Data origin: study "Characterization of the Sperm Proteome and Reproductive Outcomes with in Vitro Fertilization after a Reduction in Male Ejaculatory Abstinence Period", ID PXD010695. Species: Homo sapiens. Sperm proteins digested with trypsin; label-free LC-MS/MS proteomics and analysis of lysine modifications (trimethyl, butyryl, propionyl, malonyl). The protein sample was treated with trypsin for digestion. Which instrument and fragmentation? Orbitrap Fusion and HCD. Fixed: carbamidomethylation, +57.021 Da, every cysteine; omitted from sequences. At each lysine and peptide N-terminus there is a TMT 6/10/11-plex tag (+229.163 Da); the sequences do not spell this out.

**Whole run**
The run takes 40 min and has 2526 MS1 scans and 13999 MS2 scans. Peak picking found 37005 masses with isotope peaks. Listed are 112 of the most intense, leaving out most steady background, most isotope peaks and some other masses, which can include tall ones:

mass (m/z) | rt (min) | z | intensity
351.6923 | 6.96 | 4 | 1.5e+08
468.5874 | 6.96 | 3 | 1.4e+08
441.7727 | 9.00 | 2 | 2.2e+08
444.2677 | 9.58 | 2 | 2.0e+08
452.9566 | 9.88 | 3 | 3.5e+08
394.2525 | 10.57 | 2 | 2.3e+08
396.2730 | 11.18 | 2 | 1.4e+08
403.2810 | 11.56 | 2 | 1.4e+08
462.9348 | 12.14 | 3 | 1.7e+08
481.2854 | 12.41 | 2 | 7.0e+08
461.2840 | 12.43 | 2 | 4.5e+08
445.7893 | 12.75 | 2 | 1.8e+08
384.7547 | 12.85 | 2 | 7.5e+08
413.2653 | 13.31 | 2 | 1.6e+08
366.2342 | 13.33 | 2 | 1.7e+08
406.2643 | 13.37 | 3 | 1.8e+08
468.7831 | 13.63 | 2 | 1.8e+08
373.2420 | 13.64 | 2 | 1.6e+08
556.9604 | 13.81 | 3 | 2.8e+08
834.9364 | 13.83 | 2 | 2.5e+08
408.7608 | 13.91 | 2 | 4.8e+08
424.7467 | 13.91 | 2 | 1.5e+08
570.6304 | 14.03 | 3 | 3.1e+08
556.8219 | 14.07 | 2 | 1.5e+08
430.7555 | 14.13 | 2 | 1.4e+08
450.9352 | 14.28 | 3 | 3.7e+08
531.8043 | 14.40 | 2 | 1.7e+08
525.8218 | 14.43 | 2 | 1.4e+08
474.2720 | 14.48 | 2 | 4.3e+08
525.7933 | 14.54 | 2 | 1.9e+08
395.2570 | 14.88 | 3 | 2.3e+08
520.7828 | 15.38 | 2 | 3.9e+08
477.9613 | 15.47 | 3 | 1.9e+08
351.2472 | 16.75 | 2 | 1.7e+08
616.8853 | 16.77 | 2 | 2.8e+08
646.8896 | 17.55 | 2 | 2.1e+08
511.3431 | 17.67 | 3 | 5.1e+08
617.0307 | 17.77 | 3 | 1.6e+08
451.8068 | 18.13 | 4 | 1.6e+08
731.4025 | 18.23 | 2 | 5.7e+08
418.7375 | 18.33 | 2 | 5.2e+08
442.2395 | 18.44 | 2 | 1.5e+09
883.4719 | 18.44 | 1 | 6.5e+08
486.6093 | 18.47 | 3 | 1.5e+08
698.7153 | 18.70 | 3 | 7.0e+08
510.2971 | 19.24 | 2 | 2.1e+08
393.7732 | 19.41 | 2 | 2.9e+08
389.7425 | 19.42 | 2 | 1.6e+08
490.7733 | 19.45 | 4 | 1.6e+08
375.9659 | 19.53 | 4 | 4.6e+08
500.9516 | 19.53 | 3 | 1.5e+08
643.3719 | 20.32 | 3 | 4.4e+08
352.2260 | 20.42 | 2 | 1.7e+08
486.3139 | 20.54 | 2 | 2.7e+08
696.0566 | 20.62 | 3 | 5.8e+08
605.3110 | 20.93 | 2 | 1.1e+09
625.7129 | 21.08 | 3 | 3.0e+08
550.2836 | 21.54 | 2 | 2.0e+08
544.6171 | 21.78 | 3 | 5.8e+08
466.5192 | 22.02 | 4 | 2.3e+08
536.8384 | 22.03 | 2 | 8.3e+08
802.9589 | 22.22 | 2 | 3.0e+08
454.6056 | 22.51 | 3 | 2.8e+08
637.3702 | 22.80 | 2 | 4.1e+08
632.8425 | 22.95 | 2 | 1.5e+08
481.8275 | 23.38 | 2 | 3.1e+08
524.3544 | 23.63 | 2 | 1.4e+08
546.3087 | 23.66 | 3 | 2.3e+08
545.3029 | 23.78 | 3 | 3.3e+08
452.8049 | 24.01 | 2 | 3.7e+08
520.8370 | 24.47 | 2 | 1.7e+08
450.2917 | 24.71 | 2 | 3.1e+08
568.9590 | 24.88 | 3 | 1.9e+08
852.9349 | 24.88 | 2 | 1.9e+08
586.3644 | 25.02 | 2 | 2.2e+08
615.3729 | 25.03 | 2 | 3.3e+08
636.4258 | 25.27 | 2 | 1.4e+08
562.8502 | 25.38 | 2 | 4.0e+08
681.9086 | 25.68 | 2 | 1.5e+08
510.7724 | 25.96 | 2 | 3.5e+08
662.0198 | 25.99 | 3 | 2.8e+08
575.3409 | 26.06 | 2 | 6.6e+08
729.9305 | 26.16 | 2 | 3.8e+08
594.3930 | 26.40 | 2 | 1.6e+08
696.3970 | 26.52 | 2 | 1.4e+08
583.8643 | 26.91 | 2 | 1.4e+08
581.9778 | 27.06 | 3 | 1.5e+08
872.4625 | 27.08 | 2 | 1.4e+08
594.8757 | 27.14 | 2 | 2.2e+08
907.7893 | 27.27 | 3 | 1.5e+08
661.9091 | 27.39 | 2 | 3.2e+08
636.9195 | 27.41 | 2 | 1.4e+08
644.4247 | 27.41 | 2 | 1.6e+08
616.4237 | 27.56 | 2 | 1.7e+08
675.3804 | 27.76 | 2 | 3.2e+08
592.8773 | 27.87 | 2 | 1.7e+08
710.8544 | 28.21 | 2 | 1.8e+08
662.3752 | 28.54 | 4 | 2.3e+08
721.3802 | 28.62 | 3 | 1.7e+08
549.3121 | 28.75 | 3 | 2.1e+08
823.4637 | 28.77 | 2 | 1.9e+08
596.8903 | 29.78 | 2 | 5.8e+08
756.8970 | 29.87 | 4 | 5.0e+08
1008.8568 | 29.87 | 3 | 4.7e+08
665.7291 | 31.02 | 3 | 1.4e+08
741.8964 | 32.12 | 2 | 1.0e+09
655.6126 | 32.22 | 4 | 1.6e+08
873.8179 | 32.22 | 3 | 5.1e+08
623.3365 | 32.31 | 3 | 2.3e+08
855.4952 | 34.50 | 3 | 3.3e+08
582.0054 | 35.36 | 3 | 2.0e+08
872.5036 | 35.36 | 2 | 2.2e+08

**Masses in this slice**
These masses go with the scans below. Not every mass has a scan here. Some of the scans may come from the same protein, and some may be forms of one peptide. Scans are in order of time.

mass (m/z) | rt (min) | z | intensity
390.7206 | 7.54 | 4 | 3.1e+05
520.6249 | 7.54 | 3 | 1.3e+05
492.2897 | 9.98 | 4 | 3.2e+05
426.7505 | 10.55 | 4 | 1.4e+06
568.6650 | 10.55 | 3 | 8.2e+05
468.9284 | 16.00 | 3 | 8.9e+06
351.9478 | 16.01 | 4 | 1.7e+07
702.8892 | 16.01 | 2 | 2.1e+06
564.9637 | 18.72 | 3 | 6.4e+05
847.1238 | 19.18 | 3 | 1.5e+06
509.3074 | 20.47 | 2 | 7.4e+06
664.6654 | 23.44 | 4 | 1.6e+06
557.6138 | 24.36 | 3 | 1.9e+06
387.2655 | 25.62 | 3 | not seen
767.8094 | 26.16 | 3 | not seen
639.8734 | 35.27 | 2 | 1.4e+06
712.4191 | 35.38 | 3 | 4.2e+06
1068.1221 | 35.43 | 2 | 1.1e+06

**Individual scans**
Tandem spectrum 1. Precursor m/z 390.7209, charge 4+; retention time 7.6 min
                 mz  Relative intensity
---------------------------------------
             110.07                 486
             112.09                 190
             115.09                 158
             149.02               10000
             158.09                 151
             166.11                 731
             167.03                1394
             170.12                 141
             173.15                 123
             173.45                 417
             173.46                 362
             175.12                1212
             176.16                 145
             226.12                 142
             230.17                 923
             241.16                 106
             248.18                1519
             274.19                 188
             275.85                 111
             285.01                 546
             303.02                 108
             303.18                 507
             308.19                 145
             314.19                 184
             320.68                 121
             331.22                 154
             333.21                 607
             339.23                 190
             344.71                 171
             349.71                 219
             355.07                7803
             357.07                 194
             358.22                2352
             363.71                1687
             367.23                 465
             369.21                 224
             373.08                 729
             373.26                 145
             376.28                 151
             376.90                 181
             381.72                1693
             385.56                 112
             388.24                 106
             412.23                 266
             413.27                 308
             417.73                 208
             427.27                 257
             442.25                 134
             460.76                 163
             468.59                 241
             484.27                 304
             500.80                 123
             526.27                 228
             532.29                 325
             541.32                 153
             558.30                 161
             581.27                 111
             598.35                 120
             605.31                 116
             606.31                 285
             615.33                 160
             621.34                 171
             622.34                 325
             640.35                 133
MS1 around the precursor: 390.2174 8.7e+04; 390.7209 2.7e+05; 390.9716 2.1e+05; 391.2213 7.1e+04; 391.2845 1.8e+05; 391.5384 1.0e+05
Labelled peaks: y1 +R (175.12), y2 +R (331.22), y2^2+ (166.11), y5 +PPD (640.35), y5^2+ (320.68), y6^2+ +P (369.21), y7^2+ +P (417.73), b3 +DRP (598.35), b4^2+ +Q (363.71), b5^2+ +P (412.23), b6^2+ +P (460.76), b9^2+ +PPD (615.33), y1-17 (158.09), y2-17 (314.19), y4-17 (526.27), y5-18 (622.34), b2-17 (484.27), imm R-17 (112.09), intact tag (230.17)
Peptide: DRPQPPPPDRR (almost certain)

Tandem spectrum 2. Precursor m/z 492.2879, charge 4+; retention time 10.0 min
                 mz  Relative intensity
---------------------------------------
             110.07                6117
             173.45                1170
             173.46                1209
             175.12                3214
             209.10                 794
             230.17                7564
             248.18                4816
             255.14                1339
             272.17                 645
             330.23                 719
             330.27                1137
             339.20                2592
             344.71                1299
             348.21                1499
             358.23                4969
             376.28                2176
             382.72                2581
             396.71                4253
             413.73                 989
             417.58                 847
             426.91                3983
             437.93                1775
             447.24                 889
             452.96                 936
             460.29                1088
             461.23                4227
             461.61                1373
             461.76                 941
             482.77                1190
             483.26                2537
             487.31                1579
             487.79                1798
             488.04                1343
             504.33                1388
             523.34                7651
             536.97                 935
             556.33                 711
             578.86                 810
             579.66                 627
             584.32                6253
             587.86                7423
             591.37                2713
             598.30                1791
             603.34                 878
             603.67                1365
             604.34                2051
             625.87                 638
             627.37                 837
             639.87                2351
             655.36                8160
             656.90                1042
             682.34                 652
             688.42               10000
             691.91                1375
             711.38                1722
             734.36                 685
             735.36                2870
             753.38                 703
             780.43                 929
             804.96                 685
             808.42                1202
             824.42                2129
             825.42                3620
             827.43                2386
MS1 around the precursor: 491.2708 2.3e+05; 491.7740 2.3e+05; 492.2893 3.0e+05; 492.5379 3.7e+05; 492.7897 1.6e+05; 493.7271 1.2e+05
Labelled peaks: y1 +K (376.28), y2 +Q (504.33), y3 +S (591.37), y4 +P (688.42), y4^2+ (344.71), y5^2+ +K (523.34), y6^2+ +E (587.86), y7^3+ +H (437.93), y8^2+ +A (691.91), y8^3+ (461.61), y10^2+ +PE (804.96), y10^3+ (536.97), b1 +Q (358.23), b3 +PE (584.32), b4 +A (655.36), b5^2+ +H (396.71), b6^2+ +E (461.23), b7^2+ +K (639.87), b7^3+ (426.91), y2-17 (487.31), y6-18^2+ (578.86), a1 (330.23), a3 (556.33), a4 (627.37), precursor-18^4+ (487.79), precursor-17^4+ (488.04), int(AH) (209.10), imm H (110.07), intact tag (230.17)
Peptide: QPEAHEKPSQK (almost certain)

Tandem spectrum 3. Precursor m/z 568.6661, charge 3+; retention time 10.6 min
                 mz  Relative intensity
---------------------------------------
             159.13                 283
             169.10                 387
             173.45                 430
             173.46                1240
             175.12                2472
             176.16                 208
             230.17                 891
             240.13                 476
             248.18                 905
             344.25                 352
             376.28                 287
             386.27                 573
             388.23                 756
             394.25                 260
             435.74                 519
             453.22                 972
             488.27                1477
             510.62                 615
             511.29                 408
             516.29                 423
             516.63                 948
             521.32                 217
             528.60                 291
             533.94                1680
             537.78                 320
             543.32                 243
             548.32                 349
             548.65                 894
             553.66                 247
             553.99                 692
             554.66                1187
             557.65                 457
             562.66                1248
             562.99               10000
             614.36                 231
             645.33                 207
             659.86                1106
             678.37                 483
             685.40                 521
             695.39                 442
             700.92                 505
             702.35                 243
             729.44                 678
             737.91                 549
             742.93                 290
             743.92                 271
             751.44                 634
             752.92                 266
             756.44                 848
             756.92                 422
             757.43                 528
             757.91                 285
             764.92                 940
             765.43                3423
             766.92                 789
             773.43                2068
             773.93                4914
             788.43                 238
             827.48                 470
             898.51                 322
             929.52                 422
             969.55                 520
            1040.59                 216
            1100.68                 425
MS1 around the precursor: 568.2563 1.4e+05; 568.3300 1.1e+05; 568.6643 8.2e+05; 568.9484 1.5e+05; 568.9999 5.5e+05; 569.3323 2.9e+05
Labelled peaks: y1 +R (175.12), y4^2+ +KNE (388.23), y6^2+ +AE (488.27), y9^2+ +ITE (659.86), b1 +R (386.27), b4 +ITE (729.44), b6 +AE (929.52), b8^2+ +KN (700.92), b9^2+ +E (765.43), b9-17^2+ (756.92), precursor-18^3+ (562.66), precursor-17^3+ (562.99), intact tag (230.17)
Peptide: RITEAEKNER (highly likely)

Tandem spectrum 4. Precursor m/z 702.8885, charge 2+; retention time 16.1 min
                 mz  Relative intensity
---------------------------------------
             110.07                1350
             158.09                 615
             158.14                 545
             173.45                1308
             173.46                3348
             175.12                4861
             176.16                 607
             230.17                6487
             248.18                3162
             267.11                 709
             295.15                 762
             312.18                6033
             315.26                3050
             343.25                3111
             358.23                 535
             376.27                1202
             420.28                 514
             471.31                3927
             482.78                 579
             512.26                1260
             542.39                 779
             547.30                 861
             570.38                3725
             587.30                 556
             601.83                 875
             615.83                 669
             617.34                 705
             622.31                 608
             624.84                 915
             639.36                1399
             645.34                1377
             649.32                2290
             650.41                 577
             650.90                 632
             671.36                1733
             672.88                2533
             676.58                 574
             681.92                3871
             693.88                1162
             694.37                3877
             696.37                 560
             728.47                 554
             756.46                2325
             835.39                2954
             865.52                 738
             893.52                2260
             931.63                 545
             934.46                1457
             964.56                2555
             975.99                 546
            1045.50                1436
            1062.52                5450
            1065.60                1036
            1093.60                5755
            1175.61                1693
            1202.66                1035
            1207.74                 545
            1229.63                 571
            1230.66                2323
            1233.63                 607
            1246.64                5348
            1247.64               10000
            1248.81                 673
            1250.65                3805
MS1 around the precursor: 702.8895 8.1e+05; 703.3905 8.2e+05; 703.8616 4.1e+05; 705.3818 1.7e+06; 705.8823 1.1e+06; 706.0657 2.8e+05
Labelled peaks: y1 +R (175.12), y2 +H (312.18), y4 +AE (512.26), y5 +H (649.32), y6 +W (835.39), y7 +V (934.46), y8 +Q (1062.52), b1 +I (343.25), b2 +Q (471.31), b3 +V (570.38), b4 +W (756.46), b5 +H (893.52), b6 +A (964.56), b6^2+ (482.78), b7 +E (1093.60), b7^2+ (547.30), b8 +H (1230.66), b8^2+ (615.83), y1-17 (158.09), y2-17 (295.15), y8-17 (1045.50), a1 (315.26), a3 (542.39), a5 (865.52), a7 (1065.60), a8 (1202.66), precursor-18^2+ (693.88), precursor-17^2+ (694.37), int(EH) (267.11), imm H (110.07), intact tag (230.17)
Peptide: IQVWHAEHR (almost certain)

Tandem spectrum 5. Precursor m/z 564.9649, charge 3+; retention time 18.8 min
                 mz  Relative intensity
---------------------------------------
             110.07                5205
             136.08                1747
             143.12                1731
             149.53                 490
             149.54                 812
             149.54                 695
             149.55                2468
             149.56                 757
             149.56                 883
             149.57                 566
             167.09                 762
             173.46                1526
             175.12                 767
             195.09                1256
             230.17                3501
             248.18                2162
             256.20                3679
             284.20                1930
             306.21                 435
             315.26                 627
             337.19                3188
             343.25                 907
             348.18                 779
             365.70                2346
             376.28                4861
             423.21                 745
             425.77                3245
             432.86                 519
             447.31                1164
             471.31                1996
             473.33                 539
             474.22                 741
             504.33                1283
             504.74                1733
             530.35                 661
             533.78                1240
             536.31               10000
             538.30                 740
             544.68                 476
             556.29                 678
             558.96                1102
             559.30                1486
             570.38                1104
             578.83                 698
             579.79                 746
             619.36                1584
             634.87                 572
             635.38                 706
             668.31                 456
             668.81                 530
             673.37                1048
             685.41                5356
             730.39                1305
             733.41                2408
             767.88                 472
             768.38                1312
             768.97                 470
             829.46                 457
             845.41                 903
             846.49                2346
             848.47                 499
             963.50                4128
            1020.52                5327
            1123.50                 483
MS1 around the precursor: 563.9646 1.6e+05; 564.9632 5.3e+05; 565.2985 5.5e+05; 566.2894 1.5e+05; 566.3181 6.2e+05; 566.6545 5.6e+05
Labelled peaks: y1 +K (376.28), y2 +C (536.31), y3 +H (673.37), y3^2+ (337.19), y4 +G (730.39), y4^2+ (365.70), y5 +D (845.41), y5^2+ (423.21), y6^2+ +Y (504.74), y7 +D (1123.50), b1 +I (343.25), b2 +Q (471.31), b3 +V (570.38), b4 +D (685.41), b5 +Y (848.47), b6 +D (963.50), b7 +G (1020.52), a1 (315.26), precursor-18^3+ (558.96), int(GH-28) (167.09), int(GH) (195.09), imm H (110.07), imm Y (136.08), intact tag (230.17), precursor-18^3+ 13C (559.30)
Peptide: IQVDYDGHCK (almost certain)

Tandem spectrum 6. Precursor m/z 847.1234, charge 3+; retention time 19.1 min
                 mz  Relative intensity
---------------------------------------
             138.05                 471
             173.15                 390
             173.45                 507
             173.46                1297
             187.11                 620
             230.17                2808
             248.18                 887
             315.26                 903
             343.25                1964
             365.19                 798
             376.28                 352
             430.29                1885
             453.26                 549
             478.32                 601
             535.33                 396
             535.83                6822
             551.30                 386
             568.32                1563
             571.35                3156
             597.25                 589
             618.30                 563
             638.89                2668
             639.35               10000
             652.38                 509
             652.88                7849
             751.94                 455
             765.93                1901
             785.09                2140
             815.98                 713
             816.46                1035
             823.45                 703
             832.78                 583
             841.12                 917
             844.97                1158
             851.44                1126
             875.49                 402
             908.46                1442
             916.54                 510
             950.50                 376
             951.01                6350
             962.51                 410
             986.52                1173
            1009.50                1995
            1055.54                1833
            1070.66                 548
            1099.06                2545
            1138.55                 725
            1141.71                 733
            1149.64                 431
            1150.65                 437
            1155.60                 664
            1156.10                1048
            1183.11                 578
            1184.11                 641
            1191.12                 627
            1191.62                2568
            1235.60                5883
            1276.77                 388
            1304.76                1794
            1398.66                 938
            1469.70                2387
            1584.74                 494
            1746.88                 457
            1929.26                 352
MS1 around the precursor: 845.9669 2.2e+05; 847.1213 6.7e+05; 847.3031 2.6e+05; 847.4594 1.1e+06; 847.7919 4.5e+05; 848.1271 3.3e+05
Labelled peaks: y2 +PA (187.11), y5 +PQR (568.32), y6 +A (639.35), y8 +PD (851.44), y9 +G (908.46), y10 +T (1009.50), y11 +E (1138.55), y12 +P (1235.60), y12^2+ (618.30), y13 +Y (1398.66), y14 +A (1469.70), y15 +D (1584.74), y18^2+ +PAK (1055.54), b1 +L (343.25), b2 +S (430.29), b5^2+ +PAK (478.32), b6 +D (1070.66), b6^2+ (535.83), b7 +A (1141.71), b7^2+ (571.35), b8 +Y (1304.76), b8^2+ (652.88), b10^2+ +PE (765.93), b11^2+ +T (816.46), b12^2+ +G (844.97), b14^2+ +PD (951.01), b15^2+ +A (986.52), y4-18 (453.26), y5-17 (551.30), a1 (315.26), a8 (1276.77), precursor-18^3+ (841.12), int(PETGPD) (597.25), int(PAKDAY) (875.49), intact tag (230.17)
Peptide: LSPAKDAYPETGPDAPQRPA (almost certain)

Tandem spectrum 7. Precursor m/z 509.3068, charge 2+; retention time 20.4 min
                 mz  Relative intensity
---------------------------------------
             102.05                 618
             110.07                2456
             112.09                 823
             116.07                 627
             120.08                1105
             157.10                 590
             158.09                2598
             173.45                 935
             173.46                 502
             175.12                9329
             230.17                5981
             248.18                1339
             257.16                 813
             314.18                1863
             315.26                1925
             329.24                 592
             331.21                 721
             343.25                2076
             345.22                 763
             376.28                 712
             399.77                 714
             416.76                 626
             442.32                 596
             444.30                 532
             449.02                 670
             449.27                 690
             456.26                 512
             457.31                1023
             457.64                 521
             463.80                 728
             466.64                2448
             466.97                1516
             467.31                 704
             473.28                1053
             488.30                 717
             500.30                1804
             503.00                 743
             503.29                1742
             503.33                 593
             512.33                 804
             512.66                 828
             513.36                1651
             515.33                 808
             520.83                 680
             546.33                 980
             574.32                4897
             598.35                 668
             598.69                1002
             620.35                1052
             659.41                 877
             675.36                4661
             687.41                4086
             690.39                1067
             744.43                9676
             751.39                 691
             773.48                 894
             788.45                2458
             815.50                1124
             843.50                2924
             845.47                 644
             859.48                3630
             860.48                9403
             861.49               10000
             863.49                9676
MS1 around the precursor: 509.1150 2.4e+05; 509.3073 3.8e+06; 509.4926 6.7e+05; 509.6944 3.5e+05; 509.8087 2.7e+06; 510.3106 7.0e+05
Labelled peaks: y1 +R (175.12), y3 +GV (331.21), y4 +I (444.30), y5 +A (515.33), y6 +C (675.36), b1 +I (343.25), b2 +C (503.29), b3 +A (574.32), b4 +I (687.41), b5 +G (744.43), b6 +V (843.50), y1-17 (158.09), y2-17 (257.16), y3-17 (314.18), a1 (315.26), a3 (546.33), a4 (659.41), a6 (815.50), precursor-18^2+ (500.30), imm R-17 (112.09), intact tag (230.17)
Peptide: ICAIGVR (almost certain)

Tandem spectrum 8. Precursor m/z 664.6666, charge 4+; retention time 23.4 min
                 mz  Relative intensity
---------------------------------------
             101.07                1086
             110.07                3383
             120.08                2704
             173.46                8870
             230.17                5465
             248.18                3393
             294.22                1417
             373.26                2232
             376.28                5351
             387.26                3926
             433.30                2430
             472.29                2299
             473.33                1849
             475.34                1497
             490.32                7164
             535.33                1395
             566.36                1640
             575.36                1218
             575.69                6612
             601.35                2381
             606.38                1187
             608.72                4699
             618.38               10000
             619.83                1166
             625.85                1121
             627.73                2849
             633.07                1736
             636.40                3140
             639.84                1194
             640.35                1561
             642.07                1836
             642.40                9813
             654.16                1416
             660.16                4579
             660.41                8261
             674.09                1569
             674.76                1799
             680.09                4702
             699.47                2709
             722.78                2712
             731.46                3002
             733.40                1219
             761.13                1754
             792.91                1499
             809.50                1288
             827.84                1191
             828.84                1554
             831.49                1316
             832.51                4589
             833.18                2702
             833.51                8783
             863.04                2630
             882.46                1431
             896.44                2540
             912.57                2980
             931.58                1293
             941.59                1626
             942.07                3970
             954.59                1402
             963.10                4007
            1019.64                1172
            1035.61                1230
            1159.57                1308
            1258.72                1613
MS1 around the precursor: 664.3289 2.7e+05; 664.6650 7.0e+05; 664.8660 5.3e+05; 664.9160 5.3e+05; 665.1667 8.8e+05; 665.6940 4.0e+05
Labelled peaks: y1 +K (376.28), y2 +N (490.32), y3 +Q (618.38), y4 +I (731.46), y5 +T (832.51), y6 +V (931.58), y9 +PTE (1258.72), y13^2+ (942.07), b1^2+ +K (294.22), b2^2+ +W (387.26), b6^2+ (699.47), b9^2+ +PTE (863.04), b9^3+ (575.69), b10^2+ +V (912.57), b10^3+ (608.72), b11^2+ +T (963.10), b11^3+ (642.40), b12^2+ +I (1019.64), b12^3+ (680.09), b13^3+ +Q (722.78), y3-17 (601.35), precursor-18^4+ (660.16), precursor-17^4+ (660.41), imm Q (101.07), intact tag (230.17)
Peptide: KWPGIKPTEVTIQNK (almost certain)

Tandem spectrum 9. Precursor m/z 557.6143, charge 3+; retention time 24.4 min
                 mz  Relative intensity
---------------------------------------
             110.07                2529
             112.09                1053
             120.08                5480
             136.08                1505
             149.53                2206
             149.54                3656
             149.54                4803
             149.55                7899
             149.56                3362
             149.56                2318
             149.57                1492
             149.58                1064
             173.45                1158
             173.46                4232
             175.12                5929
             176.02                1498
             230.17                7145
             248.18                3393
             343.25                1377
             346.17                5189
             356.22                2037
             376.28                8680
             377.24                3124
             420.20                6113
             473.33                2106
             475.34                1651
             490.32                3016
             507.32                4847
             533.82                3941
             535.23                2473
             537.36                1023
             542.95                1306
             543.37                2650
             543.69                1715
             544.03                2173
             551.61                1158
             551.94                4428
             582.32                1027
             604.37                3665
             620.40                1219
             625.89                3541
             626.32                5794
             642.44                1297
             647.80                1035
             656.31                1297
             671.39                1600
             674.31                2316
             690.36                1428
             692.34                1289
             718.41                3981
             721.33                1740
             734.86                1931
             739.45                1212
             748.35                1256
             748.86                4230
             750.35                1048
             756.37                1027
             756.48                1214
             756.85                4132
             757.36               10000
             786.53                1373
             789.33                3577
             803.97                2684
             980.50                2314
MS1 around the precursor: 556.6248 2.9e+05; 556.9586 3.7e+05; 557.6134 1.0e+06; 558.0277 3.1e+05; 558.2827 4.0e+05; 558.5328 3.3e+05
Labelled peaks: y1 +R (175.12), y3 +MN (420.20), y4 +D (535.23), y5^2+ +R (346.17), y10^2+ (647.80), b1 +F (377.24), b2 +L (490.32), b3 +N (604.37), b4 +N (718.41), b6 +FD (980.50), b8^2+ +RD (626.32), b10^2+ +MN (748.86), y5-17 (674.31), y6-17 (789.33), precursor-18^3+ (551.61), precursor-17^3+ (551.94), imm R-17 (112.09), imm F (120.08), intact tag (230.17)
Peptide: FLNNFDRDMNR (almost certain)

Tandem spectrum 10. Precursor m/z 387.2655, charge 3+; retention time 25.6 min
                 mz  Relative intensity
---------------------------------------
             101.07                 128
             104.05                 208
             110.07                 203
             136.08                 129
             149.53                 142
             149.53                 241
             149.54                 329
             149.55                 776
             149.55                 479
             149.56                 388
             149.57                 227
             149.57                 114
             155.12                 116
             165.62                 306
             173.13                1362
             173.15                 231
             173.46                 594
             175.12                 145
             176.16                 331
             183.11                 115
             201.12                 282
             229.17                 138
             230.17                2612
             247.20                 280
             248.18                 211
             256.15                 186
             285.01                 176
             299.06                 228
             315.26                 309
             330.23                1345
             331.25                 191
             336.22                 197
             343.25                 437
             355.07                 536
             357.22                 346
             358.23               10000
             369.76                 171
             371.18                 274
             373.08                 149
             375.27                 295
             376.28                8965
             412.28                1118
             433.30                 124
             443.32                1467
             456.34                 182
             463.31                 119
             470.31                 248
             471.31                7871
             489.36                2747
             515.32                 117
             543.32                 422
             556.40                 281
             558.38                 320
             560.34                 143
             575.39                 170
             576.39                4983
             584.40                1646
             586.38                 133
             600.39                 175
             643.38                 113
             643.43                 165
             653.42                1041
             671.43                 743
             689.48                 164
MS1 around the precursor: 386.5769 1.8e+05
Labelled peaks: y1 +K (376.28), y2 +L (489.36), y3 +S (576.39), y4 +L (689.48), b1 +L (343.25), b3 +AG (471.31), b4 +L (584.40), b5 +S (671.43), y3-18 (558.38), b5-18 (653.42), a1 (315.26), a3 (443.32), a4 (556.40), a5 (643.43), int(LS-28) (173.13), int(LS-18) (183.11), int(LS) (201.12), intact tag (230.17)
Peptide: LAGLSLK (more likely than not)

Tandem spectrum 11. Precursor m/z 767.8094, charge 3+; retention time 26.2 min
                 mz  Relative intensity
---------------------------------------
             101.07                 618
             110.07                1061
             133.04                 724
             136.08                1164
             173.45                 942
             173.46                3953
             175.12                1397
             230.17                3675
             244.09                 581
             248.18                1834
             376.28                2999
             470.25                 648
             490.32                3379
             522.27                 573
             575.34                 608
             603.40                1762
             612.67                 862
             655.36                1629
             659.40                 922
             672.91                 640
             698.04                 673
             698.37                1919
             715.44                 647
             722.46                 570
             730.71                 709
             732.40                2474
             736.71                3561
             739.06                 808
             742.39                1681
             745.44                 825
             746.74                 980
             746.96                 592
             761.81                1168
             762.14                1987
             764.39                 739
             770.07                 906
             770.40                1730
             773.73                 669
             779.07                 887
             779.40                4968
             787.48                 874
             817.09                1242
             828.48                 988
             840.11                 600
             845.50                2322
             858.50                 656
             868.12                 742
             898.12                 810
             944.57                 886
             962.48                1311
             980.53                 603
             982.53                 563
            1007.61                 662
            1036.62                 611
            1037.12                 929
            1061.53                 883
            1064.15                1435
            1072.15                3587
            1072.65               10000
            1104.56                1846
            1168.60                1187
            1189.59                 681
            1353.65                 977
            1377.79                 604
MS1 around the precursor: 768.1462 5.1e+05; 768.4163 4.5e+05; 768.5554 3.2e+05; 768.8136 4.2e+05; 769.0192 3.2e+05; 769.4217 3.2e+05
Labelled peaks: y1 +R (175.12), y7 (858.50), y9^2+ +KE (672.91), b7^2+ (722.46), b12^2+ (1007.61), b13^2+ +I (1064.15), precursor-18^3+ (761.81), precursor-17^3+ (762.14), imm Q (101.07), intact tag (230.17)
Peptide: KLAGEKEELLSQIR (highly likely)

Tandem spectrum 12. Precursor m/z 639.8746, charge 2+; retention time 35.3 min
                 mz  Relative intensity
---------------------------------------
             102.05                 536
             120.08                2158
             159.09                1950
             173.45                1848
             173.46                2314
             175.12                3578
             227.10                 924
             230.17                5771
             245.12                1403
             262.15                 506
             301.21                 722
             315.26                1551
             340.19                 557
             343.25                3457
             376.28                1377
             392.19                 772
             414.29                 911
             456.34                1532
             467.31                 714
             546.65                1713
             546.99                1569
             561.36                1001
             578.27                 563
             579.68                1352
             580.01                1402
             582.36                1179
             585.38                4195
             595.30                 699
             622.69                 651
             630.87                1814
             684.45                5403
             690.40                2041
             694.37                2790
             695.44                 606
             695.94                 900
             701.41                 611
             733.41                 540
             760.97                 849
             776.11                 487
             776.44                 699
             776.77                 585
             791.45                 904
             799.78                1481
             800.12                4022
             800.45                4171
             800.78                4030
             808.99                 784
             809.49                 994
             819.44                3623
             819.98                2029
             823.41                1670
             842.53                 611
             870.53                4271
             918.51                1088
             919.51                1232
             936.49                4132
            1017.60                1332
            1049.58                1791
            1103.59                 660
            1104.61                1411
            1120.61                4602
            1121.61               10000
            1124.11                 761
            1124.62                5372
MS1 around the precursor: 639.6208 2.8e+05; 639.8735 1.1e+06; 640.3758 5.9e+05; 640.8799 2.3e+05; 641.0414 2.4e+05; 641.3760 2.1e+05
Labelled peaks: y1 +R (175.12), y2 +S (262.15), y4 +WF (595.30), y5 +V (694.37), y6 +E (823.41), y7 +L (936.49), b1 +L (343.25), b2 +L (456.34), b3 +E (585.38), b4 +V (684.45), b5 +W (870.53), b6 +F (1017.60), y2-17 (245.12), y3-17 (392.19), y4-17 (578.27), a1 (315.26), a5 (842.53), precursor-18^2+ (630.87), imm E (102.05), imm F (120.08), imm W (159.09), intact tag (230.17)
Peptide: LLEVWFSR (almost certain)

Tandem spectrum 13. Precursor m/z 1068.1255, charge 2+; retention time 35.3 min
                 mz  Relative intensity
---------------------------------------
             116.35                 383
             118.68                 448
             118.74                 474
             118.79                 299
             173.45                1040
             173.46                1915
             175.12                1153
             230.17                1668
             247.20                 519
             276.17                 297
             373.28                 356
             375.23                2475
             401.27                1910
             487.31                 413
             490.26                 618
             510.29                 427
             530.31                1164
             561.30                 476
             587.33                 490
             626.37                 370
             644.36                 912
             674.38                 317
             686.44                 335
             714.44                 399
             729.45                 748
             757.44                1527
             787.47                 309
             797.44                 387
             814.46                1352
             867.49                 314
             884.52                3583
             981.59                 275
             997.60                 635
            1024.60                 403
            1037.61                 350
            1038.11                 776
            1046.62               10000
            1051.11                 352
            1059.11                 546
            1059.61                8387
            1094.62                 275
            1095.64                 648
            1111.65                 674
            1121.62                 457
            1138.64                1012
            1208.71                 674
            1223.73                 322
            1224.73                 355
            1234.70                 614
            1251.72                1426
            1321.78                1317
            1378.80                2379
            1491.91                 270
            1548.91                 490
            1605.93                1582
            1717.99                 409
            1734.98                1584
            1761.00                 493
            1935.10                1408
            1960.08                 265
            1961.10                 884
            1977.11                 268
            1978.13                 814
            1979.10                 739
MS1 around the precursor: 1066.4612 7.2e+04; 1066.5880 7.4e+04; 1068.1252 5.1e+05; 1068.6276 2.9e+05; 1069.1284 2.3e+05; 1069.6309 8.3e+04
Labelled peaks: y1 +R (175.12), y10 (1024.60), y13 +PSL (1321.78), b3 +SLG (487.31), b6 +PMV (814.46), b9 +PSL (1111.65), b10 +L (1224.73), b18 (1961.10), precursor-18^2+ (1059.11), precursor-17^2+ (1059.61), intact tag (230.17)
Peptide: SLGPMVPSLLTGITLGPPR (about even)

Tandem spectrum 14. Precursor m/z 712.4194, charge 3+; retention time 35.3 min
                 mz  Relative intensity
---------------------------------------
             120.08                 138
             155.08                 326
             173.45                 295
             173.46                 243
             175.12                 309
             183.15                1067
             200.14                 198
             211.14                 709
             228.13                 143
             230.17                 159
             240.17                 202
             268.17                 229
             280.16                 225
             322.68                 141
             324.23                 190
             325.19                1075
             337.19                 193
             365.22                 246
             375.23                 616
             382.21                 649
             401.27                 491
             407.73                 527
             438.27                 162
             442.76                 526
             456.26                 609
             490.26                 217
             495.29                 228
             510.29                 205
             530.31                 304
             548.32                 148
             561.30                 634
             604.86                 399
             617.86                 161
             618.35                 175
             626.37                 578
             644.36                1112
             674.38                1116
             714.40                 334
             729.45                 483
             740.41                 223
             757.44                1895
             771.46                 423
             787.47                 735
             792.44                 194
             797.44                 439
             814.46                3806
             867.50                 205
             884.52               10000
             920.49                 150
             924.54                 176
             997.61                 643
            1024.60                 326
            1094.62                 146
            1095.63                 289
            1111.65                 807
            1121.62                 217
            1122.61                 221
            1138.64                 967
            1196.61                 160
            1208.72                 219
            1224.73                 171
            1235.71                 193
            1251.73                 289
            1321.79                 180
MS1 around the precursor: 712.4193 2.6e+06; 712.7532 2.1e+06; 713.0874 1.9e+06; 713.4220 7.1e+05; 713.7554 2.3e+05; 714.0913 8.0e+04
Labelled peaks: no ion series assigned
Peptide: not identified

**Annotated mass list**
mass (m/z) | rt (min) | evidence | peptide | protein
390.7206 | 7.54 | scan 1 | DRPQPPPPDRR | MAST2
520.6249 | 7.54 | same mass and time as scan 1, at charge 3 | DRPQPPPPDRR | MAST2
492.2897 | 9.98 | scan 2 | QPEAHEKPSQK | CCDC180
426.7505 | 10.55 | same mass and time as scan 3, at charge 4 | RITEAEKNER | EZR
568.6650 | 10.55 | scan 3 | RITEAEKNER | EZR
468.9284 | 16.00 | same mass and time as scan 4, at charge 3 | IQVWHAEHR | EZR
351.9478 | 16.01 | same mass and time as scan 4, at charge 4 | IQVWHAEHR | EZR
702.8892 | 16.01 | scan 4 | IQVWHAEHR | EZR
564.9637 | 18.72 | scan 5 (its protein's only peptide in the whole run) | IQVDYDGHCK | FSTL1 (rests on one peptide)
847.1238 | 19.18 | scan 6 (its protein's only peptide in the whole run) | LSPAKDAYPETGPDAPQRPA | CMTM1 (rests on one peptide)
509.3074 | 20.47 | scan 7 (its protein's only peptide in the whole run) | ICAIGVR | LIPT2 (rests on one peptide)
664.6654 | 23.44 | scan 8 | KWPGIKPTEVTIQNK | CCDC180
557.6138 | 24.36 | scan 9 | FLNNFDRDMNR | GBE1
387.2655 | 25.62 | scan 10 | LAGLSLK (uncertain) | CCDC180 (or a close relative), if the peptide is right
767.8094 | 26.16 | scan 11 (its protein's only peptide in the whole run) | KLAGEKEELLSQIR | LRRFIP2 (rests on one peptide)
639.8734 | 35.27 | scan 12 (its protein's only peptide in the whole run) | LLEVWFSR | AMD1 (rests on one peptide)
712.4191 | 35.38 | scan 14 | unassigned | -
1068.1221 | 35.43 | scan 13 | SLGPMVPSLLTGITLGPPR (only a guess) | MAST2, if the peptide is right

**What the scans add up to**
- Scans 2 and 8: 2 peptides of Coiled-coil domain-containing protein 180 (CCDC180, Q9P1Z9). These scans cover residues 652-662 and 1614-1628 of its 1701 residues. Scan 10 may belong here too.
- Scans 3 and 4: 2 peptides of Ezrin (EZR, P15311). These scans cover residues 172-180 and 517-526 of its 586 residues.